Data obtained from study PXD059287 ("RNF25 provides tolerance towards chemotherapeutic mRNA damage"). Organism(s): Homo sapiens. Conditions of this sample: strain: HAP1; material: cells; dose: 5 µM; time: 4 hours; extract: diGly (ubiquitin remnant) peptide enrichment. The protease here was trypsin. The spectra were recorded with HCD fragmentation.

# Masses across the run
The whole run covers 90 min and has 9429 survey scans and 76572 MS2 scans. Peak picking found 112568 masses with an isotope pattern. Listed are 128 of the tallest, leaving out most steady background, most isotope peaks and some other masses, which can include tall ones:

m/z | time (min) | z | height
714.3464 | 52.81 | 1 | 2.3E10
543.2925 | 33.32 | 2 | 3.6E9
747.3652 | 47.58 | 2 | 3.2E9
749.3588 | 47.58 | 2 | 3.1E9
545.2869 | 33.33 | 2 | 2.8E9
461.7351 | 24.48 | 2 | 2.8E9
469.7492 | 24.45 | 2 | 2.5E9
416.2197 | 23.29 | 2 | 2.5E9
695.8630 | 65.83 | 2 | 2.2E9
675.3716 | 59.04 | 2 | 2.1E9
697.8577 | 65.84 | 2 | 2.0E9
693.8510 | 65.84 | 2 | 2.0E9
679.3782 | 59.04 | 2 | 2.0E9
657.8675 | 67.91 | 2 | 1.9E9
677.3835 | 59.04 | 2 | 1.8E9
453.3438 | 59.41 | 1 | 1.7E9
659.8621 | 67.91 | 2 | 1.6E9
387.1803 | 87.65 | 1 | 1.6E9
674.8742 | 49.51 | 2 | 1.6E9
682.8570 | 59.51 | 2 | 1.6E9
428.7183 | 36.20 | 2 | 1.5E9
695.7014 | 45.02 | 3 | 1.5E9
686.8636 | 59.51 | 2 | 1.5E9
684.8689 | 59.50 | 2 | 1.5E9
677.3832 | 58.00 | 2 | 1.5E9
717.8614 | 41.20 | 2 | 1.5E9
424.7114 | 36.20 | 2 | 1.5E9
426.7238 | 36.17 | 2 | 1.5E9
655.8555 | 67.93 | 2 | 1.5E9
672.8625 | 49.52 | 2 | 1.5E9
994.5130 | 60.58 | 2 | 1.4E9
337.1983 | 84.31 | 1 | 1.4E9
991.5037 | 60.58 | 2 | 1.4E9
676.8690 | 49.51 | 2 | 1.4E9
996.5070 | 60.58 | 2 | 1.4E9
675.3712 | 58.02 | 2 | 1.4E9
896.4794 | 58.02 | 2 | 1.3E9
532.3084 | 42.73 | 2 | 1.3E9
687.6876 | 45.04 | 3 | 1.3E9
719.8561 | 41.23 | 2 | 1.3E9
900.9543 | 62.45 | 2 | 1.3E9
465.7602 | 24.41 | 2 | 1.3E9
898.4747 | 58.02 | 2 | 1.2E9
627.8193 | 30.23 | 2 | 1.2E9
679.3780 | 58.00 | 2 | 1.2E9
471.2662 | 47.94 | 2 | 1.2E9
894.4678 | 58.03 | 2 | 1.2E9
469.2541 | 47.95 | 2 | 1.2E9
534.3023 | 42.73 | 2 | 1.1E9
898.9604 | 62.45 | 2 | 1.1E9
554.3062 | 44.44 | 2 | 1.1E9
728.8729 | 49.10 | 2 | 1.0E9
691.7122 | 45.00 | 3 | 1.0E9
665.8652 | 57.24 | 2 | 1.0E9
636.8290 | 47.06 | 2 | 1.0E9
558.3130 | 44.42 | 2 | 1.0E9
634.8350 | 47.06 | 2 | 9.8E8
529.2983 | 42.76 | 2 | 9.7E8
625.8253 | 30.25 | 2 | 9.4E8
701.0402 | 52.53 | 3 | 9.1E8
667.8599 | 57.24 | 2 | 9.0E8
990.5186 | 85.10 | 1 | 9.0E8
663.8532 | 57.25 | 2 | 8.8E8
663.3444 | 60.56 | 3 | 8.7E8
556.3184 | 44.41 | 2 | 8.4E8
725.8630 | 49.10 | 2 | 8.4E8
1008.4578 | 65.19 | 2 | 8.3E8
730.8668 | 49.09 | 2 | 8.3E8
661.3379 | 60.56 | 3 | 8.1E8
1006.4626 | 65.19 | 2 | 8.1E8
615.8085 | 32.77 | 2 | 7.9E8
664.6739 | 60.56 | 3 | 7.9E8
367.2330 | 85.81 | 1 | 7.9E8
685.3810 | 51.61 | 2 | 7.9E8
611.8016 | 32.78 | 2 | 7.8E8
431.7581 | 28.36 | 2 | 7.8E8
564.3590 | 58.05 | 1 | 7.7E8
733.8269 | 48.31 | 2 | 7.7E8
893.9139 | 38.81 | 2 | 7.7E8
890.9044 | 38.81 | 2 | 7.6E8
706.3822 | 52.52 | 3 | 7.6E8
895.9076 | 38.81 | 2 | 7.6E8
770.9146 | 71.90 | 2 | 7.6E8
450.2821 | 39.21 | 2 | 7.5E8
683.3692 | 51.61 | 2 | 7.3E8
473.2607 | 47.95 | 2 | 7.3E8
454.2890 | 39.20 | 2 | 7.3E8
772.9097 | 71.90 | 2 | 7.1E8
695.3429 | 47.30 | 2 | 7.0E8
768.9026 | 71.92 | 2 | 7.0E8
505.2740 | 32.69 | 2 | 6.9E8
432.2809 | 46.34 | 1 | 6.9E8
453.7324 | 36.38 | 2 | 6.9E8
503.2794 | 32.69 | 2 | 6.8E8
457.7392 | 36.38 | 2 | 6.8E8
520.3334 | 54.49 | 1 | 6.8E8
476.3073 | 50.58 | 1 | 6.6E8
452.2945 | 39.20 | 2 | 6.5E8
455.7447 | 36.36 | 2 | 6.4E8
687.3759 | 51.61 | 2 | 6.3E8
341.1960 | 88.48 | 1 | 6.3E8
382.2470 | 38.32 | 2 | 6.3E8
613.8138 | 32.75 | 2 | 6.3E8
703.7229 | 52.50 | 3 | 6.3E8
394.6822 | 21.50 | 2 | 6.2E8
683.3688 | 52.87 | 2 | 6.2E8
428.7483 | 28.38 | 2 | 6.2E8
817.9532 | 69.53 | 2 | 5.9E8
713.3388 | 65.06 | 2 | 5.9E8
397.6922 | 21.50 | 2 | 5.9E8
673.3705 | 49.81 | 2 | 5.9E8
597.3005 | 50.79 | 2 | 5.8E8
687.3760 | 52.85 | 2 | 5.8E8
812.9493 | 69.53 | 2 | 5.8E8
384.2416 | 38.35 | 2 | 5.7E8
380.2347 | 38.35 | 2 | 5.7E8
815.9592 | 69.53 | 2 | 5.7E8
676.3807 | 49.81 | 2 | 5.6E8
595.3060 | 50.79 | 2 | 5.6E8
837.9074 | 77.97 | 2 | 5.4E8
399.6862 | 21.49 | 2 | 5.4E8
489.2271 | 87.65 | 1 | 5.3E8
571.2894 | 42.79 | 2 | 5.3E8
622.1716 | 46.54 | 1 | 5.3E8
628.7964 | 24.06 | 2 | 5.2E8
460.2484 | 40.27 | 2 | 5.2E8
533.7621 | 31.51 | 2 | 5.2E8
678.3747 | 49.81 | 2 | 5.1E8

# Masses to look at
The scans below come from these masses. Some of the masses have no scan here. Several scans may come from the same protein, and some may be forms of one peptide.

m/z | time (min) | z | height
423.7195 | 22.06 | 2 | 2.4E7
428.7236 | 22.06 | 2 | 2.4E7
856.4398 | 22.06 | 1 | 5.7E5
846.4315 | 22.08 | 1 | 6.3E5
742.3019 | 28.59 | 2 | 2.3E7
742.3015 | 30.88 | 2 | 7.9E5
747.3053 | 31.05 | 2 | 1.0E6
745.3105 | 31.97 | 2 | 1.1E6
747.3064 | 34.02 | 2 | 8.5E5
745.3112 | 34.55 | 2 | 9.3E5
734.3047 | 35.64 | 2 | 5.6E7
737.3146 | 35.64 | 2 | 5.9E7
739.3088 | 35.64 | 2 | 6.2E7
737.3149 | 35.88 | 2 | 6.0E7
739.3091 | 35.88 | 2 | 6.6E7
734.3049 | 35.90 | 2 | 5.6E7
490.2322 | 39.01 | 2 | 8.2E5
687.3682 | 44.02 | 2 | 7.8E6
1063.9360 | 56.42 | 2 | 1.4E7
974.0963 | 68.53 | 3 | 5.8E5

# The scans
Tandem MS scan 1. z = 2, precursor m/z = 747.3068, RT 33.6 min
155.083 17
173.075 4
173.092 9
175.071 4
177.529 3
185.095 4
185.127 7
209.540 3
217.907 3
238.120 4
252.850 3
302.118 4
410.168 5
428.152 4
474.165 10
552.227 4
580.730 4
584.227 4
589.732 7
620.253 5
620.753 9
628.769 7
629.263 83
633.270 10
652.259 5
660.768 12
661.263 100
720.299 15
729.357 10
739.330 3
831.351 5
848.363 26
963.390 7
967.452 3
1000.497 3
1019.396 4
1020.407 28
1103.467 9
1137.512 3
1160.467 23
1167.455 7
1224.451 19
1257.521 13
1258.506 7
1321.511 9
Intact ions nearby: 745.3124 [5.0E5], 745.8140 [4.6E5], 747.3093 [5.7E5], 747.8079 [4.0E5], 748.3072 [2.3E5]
Peptide: TAPGM[+15.9949]GDQSGC[+125.0477]YR[+10.0083]
Certainty: 90%
Other possibilities: none found
Ion assignments:
185.127  y1
633.270  y4
720.299  y5
848.363  y6
963.390  y7
1020.407  y8
1167.455  y9
584.227  y9(2+)
1224.451  y10
1321.511  y11
661.263  y11(2+)
173.092  b2
552.227  y9-CH4SO(2+)
1160.467  y10-CH4SO
1257.521  y11-CH4SO
629.263  y11-CH4SO(2+)
652.259  y11-H2O(2+)
155.083  b2-H2O
302.118  int. PGM[+15.9949]
474.165  int. PGM[+15.9949]GD

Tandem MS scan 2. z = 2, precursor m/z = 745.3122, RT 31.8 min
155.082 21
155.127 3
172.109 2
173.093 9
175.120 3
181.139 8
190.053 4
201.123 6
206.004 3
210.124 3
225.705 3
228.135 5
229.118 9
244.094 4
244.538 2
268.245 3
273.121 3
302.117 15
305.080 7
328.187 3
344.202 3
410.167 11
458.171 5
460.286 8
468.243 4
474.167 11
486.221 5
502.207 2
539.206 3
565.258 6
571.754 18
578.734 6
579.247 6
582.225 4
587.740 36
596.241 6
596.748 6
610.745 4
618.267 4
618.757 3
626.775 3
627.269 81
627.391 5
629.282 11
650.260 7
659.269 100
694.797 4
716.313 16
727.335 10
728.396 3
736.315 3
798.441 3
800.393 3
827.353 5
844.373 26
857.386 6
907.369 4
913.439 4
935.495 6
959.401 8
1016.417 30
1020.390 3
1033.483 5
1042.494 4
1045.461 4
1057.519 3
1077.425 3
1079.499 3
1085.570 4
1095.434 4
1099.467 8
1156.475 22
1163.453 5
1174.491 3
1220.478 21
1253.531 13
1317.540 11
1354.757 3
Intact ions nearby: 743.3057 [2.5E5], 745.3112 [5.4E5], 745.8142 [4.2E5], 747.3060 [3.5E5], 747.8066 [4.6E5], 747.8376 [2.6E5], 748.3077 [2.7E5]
Against scan 1, the neutral mass is about 3.99 Da lighter. Shared peaks include scan 1's b2. Moved by the same mass: scan 1's y1 to 181.139, y4 to 629.282, y5 to 716.313, y6 to 844.373, y7 to 959.401.
Peptide: TAPGM[+15.9949]GDQSGC[+125.0477]YR[+6.0201]
Certainty: 90%
Other possibilities: none found
Ion assignments:
181.139  y1
344.202  y2
629.282  y4
716.313  y5
844.373  y6
959.401  y7
1016.417  y8
1163.453  y9
582.225  y9(2+)
1220.478  y10
610.745  y10(2+)
1317.540  y11
659.269  y11(2+)
694.797  y12(2+)
173.093  b2
827.353  y6-NH3
1156.475  y10-CH4SO
1253.531  y11-CH4SO
627.269  y11-CH4SO(2+)
650.260  y11-H2O(2+)
155.082  b2-H2O
736.315  precursor-H2O(2+)
244.094  int. DQ
273.121  int. QSG
302.117  int. PGM[+15.9949]
474.167  int. PGM[+15.9949]GD

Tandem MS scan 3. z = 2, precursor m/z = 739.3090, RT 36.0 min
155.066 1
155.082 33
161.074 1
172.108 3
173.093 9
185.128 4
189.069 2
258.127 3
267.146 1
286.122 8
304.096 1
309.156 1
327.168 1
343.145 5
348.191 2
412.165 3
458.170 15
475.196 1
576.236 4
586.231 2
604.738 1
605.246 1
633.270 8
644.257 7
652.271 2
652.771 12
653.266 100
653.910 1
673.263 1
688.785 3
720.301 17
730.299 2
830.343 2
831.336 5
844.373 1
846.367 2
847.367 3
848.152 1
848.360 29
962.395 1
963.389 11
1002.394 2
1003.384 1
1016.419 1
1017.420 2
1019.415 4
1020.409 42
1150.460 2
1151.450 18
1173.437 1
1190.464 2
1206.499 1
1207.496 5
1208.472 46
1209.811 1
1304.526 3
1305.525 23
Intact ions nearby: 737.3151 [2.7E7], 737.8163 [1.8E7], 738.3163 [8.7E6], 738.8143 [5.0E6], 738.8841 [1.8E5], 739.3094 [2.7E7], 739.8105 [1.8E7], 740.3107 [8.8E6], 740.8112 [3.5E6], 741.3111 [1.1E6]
Compared with scan 1, this peptide measures about 16.00 Da lighter. Recurring here: that scan's b2, y1, y4, y5, y6, y7 and y8. Moved by the same mass, divided by the ion's charge: that scan's y9 to 1151.450, y10 to 1208.472, y11 to 1305.525, y11(2+) to 653.266.
Peptide: TAPGMGDQSGC[+125.0477]YR[+10.0083]
Certainty: 90%
Other possibilities: none found
Ion assignments:
185.128  y1
348.191  y2
633.270  y4
720.301  y5
848.360  y6
963.389  y7
1020.409  y8
1151.450  y9
1208.472  y10
604.738  y10(2+)
1305.525  y11
653.266  y11(2+)
688.785  y12(2+)
173.093  b2
327.168  b4
830.343  y6-H2O
831.336  y6-NH3
1002.394  y8-H2O
1003.384  y8-NH3
1190.464  y10-H2O
644.257  y11-H2O(2+)
155.082  b2-H2O
309.156  b4-H2O
730.299  precursor-H2O(2+)
161.074  int. GM-CO
189.069  int. GM
286.122  int. PGM
304.096  int. MGD
343.145  int. PGMG
458.170  int. PGMGD
586.231  int. PGMGDQ

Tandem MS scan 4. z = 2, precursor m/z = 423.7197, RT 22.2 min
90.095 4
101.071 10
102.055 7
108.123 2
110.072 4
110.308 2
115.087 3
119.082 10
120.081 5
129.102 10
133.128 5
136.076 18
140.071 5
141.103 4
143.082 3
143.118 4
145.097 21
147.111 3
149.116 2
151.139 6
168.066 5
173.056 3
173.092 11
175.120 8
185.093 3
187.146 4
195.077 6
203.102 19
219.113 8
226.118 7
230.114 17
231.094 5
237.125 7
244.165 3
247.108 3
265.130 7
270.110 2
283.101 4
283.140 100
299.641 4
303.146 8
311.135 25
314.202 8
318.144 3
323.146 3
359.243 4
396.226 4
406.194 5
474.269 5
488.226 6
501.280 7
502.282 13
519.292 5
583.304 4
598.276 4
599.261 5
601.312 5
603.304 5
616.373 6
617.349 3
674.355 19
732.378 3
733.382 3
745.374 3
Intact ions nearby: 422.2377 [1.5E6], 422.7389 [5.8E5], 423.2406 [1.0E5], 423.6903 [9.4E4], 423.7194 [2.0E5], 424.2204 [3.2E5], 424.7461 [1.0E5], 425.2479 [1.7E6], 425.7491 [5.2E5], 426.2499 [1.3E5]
Peptide: TAAEDAIR
Certainty: 99%
Other possibilities: none found
Ion assignments:
175.120  y1
359.243  y3
474.269  y4
603.304  y5
674.355  y6
745.374  y7
173.092  b2
226.118  b3-H2O
145.097  a2
102.055  imm E

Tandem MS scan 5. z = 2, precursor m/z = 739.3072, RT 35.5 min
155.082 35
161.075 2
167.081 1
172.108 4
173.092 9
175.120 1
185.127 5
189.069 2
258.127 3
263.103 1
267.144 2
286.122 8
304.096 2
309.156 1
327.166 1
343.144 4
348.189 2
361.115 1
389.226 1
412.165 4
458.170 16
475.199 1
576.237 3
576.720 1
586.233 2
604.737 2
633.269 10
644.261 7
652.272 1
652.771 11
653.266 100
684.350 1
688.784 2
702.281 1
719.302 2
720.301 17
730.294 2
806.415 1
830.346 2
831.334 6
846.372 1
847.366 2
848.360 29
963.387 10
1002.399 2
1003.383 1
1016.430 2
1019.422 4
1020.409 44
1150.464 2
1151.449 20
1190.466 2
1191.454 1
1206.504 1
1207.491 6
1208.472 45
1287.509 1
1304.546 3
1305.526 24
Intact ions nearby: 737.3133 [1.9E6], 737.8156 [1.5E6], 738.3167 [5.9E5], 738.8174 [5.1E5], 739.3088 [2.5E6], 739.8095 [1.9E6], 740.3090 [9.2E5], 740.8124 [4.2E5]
The same precursor as scan 3 and at about the same time. Shared peaks include scan 3's y7, y8, y9, y10, y10(2+), y11, y11(2+) and y12(2+).
Peptide: TAPGMGDQSGC[+125.0477]YR[+10.0083]
Certainty: 90%
Other possibilities: none found
Ion assignments:
185.127  y1
348.189  y2
633.269  y4
720.301  y5
848.360  y6
963.387  y7
1020.409  y8
1151.449  y9
1208.472  y10
604.737  y10(2+)
1305.526  y11
653.266  y11(2+)
688.784  y12(2+)
173.092  b2
327.166  b4
830.346  y6-H2O
831.334  y6-NH3
1002.399  y8-H2O
1003.383  y8-NH3
1190.466  y10-H2O
1191.454  y10-NH3
1287.509  y11-H2O
644.261  y11-H2O(2+)
155.082  b2-H2O
309.156  b4-H2O
161.075  int. GM-CO
189.069  int. GM
286.122  int. PGM
304.096  int. MGD
343.144  int. PGMG
361.115  int. GMGD
458.170  int. PGMGD
586.233  int. PGMGDQ

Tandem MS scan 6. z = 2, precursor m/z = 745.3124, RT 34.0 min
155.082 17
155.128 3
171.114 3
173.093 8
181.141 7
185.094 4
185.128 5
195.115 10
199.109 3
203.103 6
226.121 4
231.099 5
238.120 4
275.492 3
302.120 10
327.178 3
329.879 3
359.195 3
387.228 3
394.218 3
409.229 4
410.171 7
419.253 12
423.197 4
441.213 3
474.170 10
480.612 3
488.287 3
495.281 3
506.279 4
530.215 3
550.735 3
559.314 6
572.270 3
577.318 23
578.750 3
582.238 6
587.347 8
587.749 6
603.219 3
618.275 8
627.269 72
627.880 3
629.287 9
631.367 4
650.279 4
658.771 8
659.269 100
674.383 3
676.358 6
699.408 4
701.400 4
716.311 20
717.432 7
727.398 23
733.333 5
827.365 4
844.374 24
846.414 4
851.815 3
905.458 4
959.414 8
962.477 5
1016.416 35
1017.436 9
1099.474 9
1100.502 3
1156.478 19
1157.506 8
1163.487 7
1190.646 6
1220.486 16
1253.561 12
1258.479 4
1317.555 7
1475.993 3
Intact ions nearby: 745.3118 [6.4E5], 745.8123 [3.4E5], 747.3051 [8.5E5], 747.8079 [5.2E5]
Same precursor as scan 2, but 2 min later. Recurring here: that scan's y5, y6, y7, y8, y9(2+), y10, y11 and y11(2+).
Peptide: TAPGM[+15.9949]GDQSGC[+125.0477]YR[+6.0201]
Certainty: 90%
Other possibilities: none found
Ion assignments:
181.141  y1
572.270  y3
629.287  y4
716.311  y5
844.374  y6
959.414  y7
1016.416  y8
1163.487  y9
582.238  y9(2+)
1220.486  y10
1317.555  y11
659.269  y11(2+)
173.093  b2
327.178  y2-NH3
827.365  y6-NH3
1099.474  y9-CH4SO
650.279  y11-H2O(2+)
155.082  b2-H2O
226.121  int. APG
302.120  int. PGM[+15.9949]
474.170  int. PGM[+15.9949]GD

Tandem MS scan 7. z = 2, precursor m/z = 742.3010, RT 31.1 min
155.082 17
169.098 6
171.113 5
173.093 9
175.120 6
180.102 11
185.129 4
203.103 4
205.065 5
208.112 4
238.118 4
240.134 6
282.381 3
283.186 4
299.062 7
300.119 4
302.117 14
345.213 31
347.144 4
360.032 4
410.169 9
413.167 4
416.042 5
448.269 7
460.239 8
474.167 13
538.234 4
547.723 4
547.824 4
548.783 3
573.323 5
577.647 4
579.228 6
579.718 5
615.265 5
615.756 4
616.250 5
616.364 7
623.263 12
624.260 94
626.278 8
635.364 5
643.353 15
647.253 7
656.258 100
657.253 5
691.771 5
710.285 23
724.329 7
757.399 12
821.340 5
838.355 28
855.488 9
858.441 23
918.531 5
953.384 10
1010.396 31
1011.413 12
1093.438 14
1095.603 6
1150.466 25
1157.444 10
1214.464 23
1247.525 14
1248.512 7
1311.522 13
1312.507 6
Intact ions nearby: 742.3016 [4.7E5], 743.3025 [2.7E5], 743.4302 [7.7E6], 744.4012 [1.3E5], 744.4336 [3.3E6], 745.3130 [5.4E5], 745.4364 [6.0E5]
Relative to scan 2, the neutral mass is about 6.02 Da lighter. Recurring here: scan 2's b2. Moved by the same mass: scan 2's y1 to 175.120, y4 to 623.263, y5 to 710.285, y6 to 838.355, y7 to 953.384.
Peptide: TAPGM[+15.9949]GDQSGC[+125.0477]YR
Certainty: 90%
Other possibilities: none found
Ion assignments:
175.120  y1
623.263  y4
710.285  y5
838.355  y6
953.384  y7
1010.396  y8
1157.444  y9
579.228  y9(2+)
1214.464  y10
1311.522  y11
656.258  y11(2+)
691.771  y12(2+)
173.093  b2
821.340  y6-NH3
1093.438  y9-CH4SO
1150.466  y10-CH4SO
624.260  y11-CH4SO(2+)
647.253  y11-H2O(2+)
155.082  b2-H2O
302.117  int. PGM[+15.9949]
474.167  int. PGM[+15.9949]GD

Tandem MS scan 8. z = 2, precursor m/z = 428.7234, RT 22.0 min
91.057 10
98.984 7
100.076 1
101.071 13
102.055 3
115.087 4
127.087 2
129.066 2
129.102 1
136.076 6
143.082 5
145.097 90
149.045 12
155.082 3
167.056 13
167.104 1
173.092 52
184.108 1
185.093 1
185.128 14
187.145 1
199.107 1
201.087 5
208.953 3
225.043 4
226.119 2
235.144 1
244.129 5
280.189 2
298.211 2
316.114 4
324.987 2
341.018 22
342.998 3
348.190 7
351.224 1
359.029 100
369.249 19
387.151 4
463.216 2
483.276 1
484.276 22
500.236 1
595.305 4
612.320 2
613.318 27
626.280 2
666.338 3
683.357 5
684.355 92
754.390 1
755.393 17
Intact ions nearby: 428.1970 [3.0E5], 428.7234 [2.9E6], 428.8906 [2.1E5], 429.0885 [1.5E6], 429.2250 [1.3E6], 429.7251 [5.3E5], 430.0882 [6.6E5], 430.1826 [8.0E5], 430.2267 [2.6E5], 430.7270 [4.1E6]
Relative to scan 4, this peptide measures about 10.01 Da heavier. Recurring here: that scan's b2. Moved by the same mass: scan 4's y1 to 185.128, y3 to 369.249, y4 to 484.276, y5 to 613.318, y6 to 684.355.
Peptide: TAAEDAIR(+10)
Certainty: 99%
Other possibilities: none found
Ion assignments:
185.128  y1
298.211  y2
369.249  y3
484.276  y4
613.318  y5
684.355  y6
755.393  y7
173.092  b2
244.129  b3
595.305  y5-H2O
155.082  b2-H2O
226.119  b3-H2O
145.097  a2
115.087  int. AA-CO
143.082  int. AA
201.087  int. AE
316.114  int. AED
387.151  int. AAED
102.055  imm E

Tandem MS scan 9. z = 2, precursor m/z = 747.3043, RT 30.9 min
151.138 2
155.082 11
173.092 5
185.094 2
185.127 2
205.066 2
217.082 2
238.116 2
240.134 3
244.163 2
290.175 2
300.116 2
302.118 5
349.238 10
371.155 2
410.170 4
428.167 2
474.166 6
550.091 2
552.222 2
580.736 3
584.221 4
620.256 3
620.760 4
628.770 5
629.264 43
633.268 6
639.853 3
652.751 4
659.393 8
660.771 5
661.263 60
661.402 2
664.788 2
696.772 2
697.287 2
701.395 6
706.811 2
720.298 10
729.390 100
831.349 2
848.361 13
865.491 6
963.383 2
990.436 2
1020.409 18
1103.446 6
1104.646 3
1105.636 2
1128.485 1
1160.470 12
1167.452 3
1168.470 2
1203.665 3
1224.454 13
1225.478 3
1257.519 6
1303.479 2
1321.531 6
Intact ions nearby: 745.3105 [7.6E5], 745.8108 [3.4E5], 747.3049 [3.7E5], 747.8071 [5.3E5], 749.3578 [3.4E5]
The same precursor as scan 1, but 3 min earlier. Recurring here: that scan's y6, y7, y8, y9, y9(2+), y10, y11 and y11(2+).
Peptide: TAPGM[+15.9949]GDQSGC[+125.0477]YR[+10.0083]
Certainty: 90%
Other possibilities: none found
Ion assignments:
185.127  y1
633.268  y4
720.298  y5
848.361  y6
963.383  y7
1020.409  y8
1167.452  y9
584.221  y9(2+)
1224.454  y10
1321.531  y11
661.263  y11(2+)
696.772  y12(2+)
173.092  b2
831.349  y6-NH3
1103.446  y9-CH4SO
1160.470  y10-CH4SO
1257.519  y11-CH4SO
629.264  y11-CH4SO(2+)
652.751  y11-NH3(2+)
155.082  b2-H2O
302.118  int. PGM[+15.9949]
474.166  int. PGM[+15.9949]GD

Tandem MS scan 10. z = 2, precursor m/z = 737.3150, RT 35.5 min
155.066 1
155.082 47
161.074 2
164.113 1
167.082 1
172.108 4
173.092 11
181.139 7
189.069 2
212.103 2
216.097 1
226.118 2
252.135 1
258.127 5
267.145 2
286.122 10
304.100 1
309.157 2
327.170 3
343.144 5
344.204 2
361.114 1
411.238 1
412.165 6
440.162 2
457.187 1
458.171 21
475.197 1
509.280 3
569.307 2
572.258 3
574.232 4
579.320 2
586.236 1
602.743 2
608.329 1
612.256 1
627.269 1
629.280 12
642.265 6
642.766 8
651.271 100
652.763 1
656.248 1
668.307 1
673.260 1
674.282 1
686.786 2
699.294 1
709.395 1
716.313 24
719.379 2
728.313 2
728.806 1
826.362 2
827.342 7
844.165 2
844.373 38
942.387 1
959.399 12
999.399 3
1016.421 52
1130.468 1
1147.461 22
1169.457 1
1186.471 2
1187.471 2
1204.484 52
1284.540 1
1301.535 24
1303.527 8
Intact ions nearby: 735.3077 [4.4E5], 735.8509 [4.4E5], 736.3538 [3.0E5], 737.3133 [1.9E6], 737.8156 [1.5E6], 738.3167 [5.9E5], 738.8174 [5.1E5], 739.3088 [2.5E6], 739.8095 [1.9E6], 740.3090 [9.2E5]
Against scan 2, the neutral mass is about 15.99 Da lighter. Recurring here: that scan's b2, y1, y2, y4, y5, y6, y7 and y8. Moved by the same mass, divided by the ion's charge: that scan's y9 to 1147.461, y9(2+) to 574.232, y10 to 1204.484, y10(2+) to 602.743, y11 to 1301.535.
Peptide: TAPGMGDQSGC[+125.0477]YR[+6.0201]
Certainty: 90%
Other possibilities: none found
Ion assignments:
181.139  y1
344.204  y2
572.258  y3
629.280  y4
716.313  y5
844.373  y6
959.399  y7
1016.421  y8
1147.461  y9
574.232  y9(2+)
1204.484  y10
602.743  y10(2+)
1301.535  y11
651.271  y11(2+)
686.786  y12(2+)
173.092  b2
327.170  b4
164.113  y1-NH3
826.362  y6-H2O
999.399  y8-NH3
1186.471  y10-H2O
642.265  y11-H2O(2+)
155.082  b2-H2O
252.135  b3-H2O
309.157  b4-H2O
827.342  b9-H2O
728.313  precursor-H2O(2+)
728.806  precursor-NH3(2+)
161.074  int. GM-CO
189.069  int. GM
216.097  int. QS
226.118  int. APG
286.122  int. PGM
343.144  int. PGMG
458.171  int. PGMGD
642.766  y11-H2O(2+) M+1
1187.471  y10-H2O M+1

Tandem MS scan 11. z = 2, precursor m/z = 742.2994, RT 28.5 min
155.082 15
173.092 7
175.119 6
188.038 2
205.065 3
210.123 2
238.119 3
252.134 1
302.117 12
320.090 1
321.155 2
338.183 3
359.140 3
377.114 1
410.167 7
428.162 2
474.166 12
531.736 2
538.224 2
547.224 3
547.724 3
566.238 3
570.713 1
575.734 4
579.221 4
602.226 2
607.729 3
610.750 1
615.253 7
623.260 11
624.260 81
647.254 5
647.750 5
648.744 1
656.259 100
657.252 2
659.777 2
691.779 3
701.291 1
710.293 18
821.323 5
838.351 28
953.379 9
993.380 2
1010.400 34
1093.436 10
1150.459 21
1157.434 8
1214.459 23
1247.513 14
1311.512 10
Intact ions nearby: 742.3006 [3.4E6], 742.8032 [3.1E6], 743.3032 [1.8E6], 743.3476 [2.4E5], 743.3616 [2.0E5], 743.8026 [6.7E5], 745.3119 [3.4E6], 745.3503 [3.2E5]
The same precursor as scan 7, but 3 min earlier. Recurring here: scan 7's y7, y8, y9, y9(2+), y10, y11, y11(2+) and y12(2+).
Peptide: TAPGM[+15.9949]GDQSGC[+125.0477]YR
Certainty: 90%
Other possibilities: none found
Ion assignments:
175.119  y1
338.183  y2
566.238  y3
623.260  y4
710.293  y5
838.351  y6
953.379  y7
1010.400  y8
1157.434  y9
579.221  y9(2+)
1214.459  y10
607.729  y10(2+)
1311.512  y11
656.259  y11(2+)
691.779  y12(2+)
173.092  b2
321.155  y2-NH3
821.323  y6-NH3
993.380  y8-NH3
1093.436  y9-CH4SO
547.224  y9-CH4SO(2+)
570.713  y9-NH3(2+)
1150.459  y10-CH4SO
575.734  y10-CH4SO(2+)
1247.513  y11-CH4SO
624.260  y11-CH4SO(2+)
647.254  y11-H2O(2+)
647.750  y11-NH3(2+)
659.777  y12-CH4SO(2+)
155.082  b2-H2O
252.134  b3-H2O
205.065  int. GM[+15.9949]
302.117  int. PGM[+15.9949]
320.090  int. M[+15.9949]GD
359.140  int. PGM[+15.9949]G
377.114  int. GM[+15.9949]GD
474.166  int. PGM[+15.9949]GD
602.226  int. PGM[+15.9949]GDQ
547.724  y9-CH4SO(2+) M+1

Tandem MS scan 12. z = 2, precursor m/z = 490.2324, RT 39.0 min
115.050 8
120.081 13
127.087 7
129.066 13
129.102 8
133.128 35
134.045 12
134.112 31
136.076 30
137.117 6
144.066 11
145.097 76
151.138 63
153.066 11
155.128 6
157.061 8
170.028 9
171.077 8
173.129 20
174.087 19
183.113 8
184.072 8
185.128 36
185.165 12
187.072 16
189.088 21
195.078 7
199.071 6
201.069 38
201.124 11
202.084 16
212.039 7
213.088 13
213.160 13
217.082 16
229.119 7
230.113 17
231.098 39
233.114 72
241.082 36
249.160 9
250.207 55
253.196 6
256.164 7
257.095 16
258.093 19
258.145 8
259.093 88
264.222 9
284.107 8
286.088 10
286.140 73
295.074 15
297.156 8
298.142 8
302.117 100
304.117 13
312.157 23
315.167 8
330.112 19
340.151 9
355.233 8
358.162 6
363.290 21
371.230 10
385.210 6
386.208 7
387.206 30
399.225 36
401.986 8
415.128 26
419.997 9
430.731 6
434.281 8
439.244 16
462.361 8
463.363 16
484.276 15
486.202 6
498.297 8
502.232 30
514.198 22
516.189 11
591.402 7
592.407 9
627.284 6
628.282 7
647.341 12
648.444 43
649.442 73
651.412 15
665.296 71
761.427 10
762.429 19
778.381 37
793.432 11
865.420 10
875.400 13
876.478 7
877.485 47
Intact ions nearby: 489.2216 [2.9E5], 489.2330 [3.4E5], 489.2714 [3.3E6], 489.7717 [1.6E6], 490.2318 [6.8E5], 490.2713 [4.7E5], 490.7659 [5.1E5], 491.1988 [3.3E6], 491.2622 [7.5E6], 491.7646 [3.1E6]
Peptide: NSLYDMAR(+10)
Certainty: 99%
Other possibilities: none found
Ion assignments:
185.128  y1
256.164  y2
387.206  y3
502.232  y4
665.296  y5
778.381  y6
865.420  y7
202.084  b2
315.167  b3
184.072  b2-H2O
297.156  b3-H2O
298.142  b3-NH3
174.087  a2
136.076  imm Y

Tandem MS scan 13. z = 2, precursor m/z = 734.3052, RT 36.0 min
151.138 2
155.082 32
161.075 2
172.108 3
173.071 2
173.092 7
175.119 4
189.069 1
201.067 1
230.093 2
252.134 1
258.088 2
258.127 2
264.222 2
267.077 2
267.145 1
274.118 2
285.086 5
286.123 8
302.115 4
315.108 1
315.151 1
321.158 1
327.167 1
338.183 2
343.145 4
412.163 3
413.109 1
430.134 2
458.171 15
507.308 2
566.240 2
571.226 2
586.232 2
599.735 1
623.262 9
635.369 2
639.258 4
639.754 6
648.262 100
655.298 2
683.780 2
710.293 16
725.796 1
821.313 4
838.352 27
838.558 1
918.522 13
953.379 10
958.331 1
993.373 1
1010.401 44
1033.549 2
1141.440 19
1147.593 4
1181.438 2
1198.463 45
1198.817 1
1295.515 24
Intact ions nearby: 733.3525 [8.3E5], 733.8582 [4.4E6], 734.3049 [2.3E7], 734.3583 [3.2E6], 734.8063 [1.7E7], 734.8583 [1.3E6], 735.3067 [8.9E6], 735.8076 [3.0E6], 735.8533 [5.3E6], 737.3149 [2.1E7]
Against scan 10, the neutral mass is about 6.02 Da lighter. Shared peaks include that scan's b2 and b4. Shifted by that mass: scan 10's y1 to 175.119, y2 to 338.183, y3 to 566.240, y4 to 623.262, y5 to 710.293.
Peptide: TAPGMGDQSGC[+125.0477]YR
Certainty: 90%
Other possibilities: none found
Ion assignments:
175.119  y1
338.183  y2
566.240  y3
623.262  y4
710.293  y5
838.352  y6
953.379  y7
1010.401  y8
1141.440  y9
571.226  y9(2+)
1198.463  y10
599.735  y10(2+)
1295.515  y11
648.262  y11(2+)
683.780  y12(2+)
173.092  b2
327.167  b4
321.158  y2-NH3
993.373  y8-NH3
1181.438  y10-NH3
639.258  y11-H2O(2+)
639.754  y11-NH3(2+)
155.082  b2-H2O
252.134  b3-H2O
725.796  precursor-NH3(2+)
161.075  int. GM-CO
189.069  int. GM
286.123  int. PGM
343.145  int. PGMG
458.171  int. PGMGD
586.232  int. PGMGDQ

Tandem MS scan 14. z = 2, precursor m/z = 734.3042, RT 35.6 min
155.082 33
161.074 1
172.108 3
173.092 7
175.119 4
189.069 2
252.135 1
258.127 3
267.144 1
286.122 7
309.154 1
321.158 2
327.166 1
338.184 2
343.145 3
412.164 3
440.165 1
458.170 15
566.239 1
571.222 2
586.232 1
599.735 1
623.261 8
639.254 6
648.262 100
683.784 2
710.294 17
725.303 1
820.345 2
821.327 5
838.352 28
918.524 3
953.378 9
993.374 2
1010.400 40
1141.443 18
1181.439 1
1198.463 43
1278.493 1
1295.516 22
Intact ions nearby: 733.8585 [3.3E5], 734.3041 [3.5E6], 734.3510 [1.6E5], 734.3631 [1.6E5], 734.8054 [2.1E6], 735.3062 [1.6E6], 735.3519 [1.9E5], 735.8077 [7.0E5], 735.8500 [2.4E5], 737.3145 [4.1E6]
Same precursor as scan 13 and at about the same time. The peaks in common include that scan's y8, y9, y9(2+), y10, y10(2+), y11, y11(2+) and y12(2+).
Peptide: TAPGMGDQSGC[+125.0477]YR
Certainty: 90%
Other possibilities: none found
Ion assignments:
175.119  y1
338.184  y2
566.239  y3
623.261  y4
710.294  y5
838.352  y6
953.378  y7
1010.400  y8
1141.443  y9
571.222  y9(2+)
1198.463  y10
599.735  y10(2+)
1295.516  y11
648.262  y11(2+)
683.784  y12(2+)
173.092  b2
327.166  b4
321.158  y2-NH3
820.345  y6-H2O
821.327  y6-NH3
993.374  y8-NH3
1181.439  y10-NH3
1278.493  y11-NH3
639.254  y11-H2O(2+)
155.082  b2-H2O
252.135  b3-H2O
309.154  b4-H2O
725.303  precursor-H2O(2+)
161.074  int. GM-CO
189.069  int. GM
286.122  int. PGM
343.145  int. PGMG
458.170  int. PGMGD
586.232  int. PGMGDQ

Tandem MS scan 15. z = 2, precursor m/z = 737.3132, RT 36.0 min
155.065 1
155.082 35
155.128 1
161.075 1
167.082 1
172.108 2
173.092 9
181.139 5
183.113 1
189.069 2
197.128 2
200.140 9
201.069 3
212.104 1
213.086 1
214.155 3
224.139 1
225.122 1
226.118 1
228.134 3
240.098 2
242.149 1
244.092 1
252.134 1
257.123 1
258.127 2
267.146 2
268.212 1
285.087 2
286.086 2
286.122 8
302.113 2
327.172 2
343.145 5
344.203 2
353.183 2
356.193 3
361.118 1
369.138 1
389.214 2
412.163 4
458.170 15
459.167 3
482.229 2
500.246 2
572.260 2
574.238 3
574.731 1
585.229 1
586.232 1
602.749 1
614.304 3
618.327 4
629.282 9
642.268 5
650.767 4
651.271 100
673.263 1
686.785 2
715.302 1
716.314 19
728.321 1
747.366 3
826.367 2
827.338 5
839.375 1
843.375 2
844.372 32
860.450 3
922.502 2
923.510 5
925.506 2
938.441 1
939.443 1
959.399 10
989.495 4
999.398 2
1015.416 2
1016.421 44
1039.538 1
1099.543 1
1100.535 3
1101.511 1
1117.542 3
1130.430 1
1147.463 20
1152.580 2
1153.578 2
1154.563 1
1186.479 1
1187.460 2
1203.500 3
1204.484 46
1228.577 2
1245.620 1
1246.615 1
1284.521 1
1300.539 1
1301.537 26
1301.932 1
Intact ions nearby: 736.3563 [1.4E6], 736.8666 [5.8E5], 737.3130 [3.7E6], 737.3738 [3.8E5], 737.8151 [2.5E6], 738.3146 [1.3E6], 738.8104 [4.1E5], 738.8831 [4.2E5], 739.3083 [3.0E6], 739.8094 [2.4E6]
The same precursor as scan 10 and at about the same time. Recurring here: that scan's y8, y9, y9(2+), y10, y10(2+), y11, y11(2+) and y12(2+).
Peptide: TAPGMGDQSGC[+125.0477]YR[+6.0201]
Certainty: 90%
Other possibilities: none found
Ion assignments:
181.139  y1
344.203  y2
572.260  y3
629.282  y4
716.314  y5
844.372  y6
959.399  y7
1016.421  y8
1147.463  y9
574.238  y9(2+)
1204.484  y10
602.749  y10(2+)
1301.537  y11
651.271  y11(2+)
686.785  y12(2+)
173.092  b2
1130.430  b11
826.367  y6-H2O
999.398  y8-NH3
1186.479  y10-H2O
1187.460  y10-NH3
642.268  y11-H2O(2+)
155.082  b2-H2O
252.134  b3-H2O
827.338  b9-H2O
242.149  a3
161.075  int. GM-CO
189.069  int. GM
226.118  int. APG
244.092  int. DQ
286.086  int. GC[+125.0477]
286.122  int. PGM
343.145  int. PGMG
361.118  int. GMGD
458.170  int. PGMGD
586.232  int. PGMGDQ

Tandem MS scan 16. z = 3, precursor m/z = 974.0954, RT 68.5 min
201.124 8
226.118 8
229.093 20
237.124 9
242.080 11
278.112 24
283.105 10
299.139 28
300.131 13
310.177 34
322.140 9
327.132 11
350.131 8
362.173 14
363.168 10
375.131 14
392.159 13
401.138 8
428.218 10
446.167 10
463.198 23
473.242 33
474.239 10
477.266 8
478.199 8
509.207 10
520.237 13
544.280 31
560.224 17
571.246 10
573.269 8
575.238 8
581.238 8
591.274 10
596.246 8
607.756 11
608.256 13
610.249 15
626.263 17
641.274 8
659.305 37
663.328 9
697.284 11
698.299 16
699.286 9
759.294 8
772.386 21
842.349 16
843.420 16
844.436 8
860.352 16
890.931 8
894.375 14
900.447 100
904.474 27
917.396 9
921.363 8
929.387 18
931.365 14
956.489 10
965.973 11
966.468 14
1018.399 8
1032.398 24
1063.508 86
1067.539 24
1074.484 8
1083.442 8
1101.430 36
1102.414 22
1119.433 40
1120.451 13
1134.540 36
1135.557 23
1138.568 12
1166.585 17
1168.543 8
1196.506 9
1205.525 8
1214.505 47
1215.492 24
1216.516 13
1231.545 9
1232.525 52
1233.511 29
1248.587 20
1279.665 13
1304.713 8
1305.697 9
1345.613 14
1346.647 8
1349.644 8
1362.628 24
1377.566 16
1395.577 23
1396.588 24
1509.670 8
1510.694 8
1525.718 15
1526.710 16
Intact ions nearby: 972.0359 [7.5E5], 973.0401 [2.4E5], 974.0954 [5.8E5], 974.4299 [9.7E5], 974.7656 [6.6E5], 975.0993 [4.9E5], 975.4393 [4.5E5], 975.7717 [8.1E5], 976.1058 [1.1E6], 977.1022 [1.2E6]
Peptide: TPYTM(ox)SYGDSLYYNNAYGALDAYYK
Certainty: 95%
Other possibilities: none found
Ion assignments:
310.177  y2
473.242  y3
237.124  y3(2+)
544.280  y4
659.305  y5
772.386  y6
843.420  y7
900.447  y8
1063.508  y9
1134.540  y10
1248.587  y11
1362.628  y12
1525.718  y13
362.173  b3
610.249  b5
697.284  b6
860.352  b7
1032.398  b9
1119.433  b10
1232.525  b11
1395.577  b12
1231.545  y11-NH3
1345.613  y12-NH3
842.349  b7-H2O
1101.430  b10-H2O
1214.505  b11-H2O
1377.566  b12-H2O
201.124  int. SL
229.093  int. NN
278.112  int. YN
299.139  int. YY-CO
300.131  int. NNA
327.132  int. YY
363.168  int. AYGA
392.159  int. YNN
463.198  int. YNNA
509.207  int. PYTM(ox)
1396.588  b12 M+1
1526.710  y13 M+1

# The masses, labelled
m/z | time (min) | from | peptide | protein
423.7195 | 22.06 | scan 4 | TAAEDAIR | RBM4 (or a close relative)
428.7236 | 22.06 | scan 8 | TAAEDAIR(+10) | RBM4 (or a close relative)
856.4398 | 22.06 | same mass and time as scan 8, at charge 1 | TAAEDAIR(+10) | RBM4 (or a close relative)
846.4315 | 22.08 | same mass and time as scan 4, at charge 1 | TAAEDAIR | RBM4 (or a close relative)
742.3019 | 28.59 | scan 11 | TAPGM[+15.9949]GDQSGC[+125.0477]YR | RBM4 (or a close relative)
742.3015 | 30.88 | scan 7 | TAPGM[+15.9949]GDQSGC[+125.0477]YR | RBM4 (or a close relative)
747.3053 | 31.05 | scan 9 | TAPGM[+15.9949]GDQSGC[+125.0477]YR[+10.0083] | RBM4 (or a close relative)
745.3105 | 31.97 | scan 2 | TAPGM[+15.9949]GDQSGC[+125.0477]YR[+6.0201] | RBM4 (or a close relative)
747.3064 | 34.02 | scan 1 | TAPGM[+15.9949]GDQSGC[+125.0477]YR[+10.0083] | RBM4 (or a close relative)
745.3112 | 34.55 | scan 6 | TAPGM[+15.9949]GDQSGC[+125.0477]YR[+6.0201] | RBM4 (or a close relative)
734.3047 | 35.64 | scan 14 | TAPGMGDQSGC[+125.0477]YR | RBM4 (or a close relative)
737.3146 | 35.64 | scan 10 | TAPGMGDQSGC[+125.0477]YR[+6.0201] | RBM4 (or a close relative)
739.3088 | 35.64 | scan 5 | TAPGMGDQSGC[+125.0477]YR[+10.0083] | RBM4 (or a close relative)
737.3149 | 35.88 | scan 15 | TAPGMGDQSGC[+125.0477]YR[+6.0201] | RBM4 (or a close relative)
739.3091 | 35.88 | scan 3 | TAPGMGDQSGC[+125.0477]YR[+10.0083] | RBM4 (or a close relative)
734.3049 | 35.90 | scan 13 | TAPGMGDQSGC[+125.0477]YR | RBM4 (or a close relative)
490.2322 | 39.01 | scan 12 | NSLYDMAR(+10) | RBM4 (or a close relative)
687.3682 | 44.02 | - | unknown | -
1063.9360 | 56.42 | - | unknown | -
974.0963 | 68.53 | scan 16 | TPYTM(ox)SYGDSLYYNNAYGALDAYYK | RBM4

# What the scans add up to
- Scans 1, 2, 3, 4, 5, 6, 7, 8, 9, 10, 11, 12, 13, 14, 15 and 16: 4 peptides of RNA-binding protein 4 (RBM4, Q9BWF3). These scans cover residues 46-53, 152-164, 199-223 and 342-349 of its 364 residues. 3 of the peptides could also come from a close relative.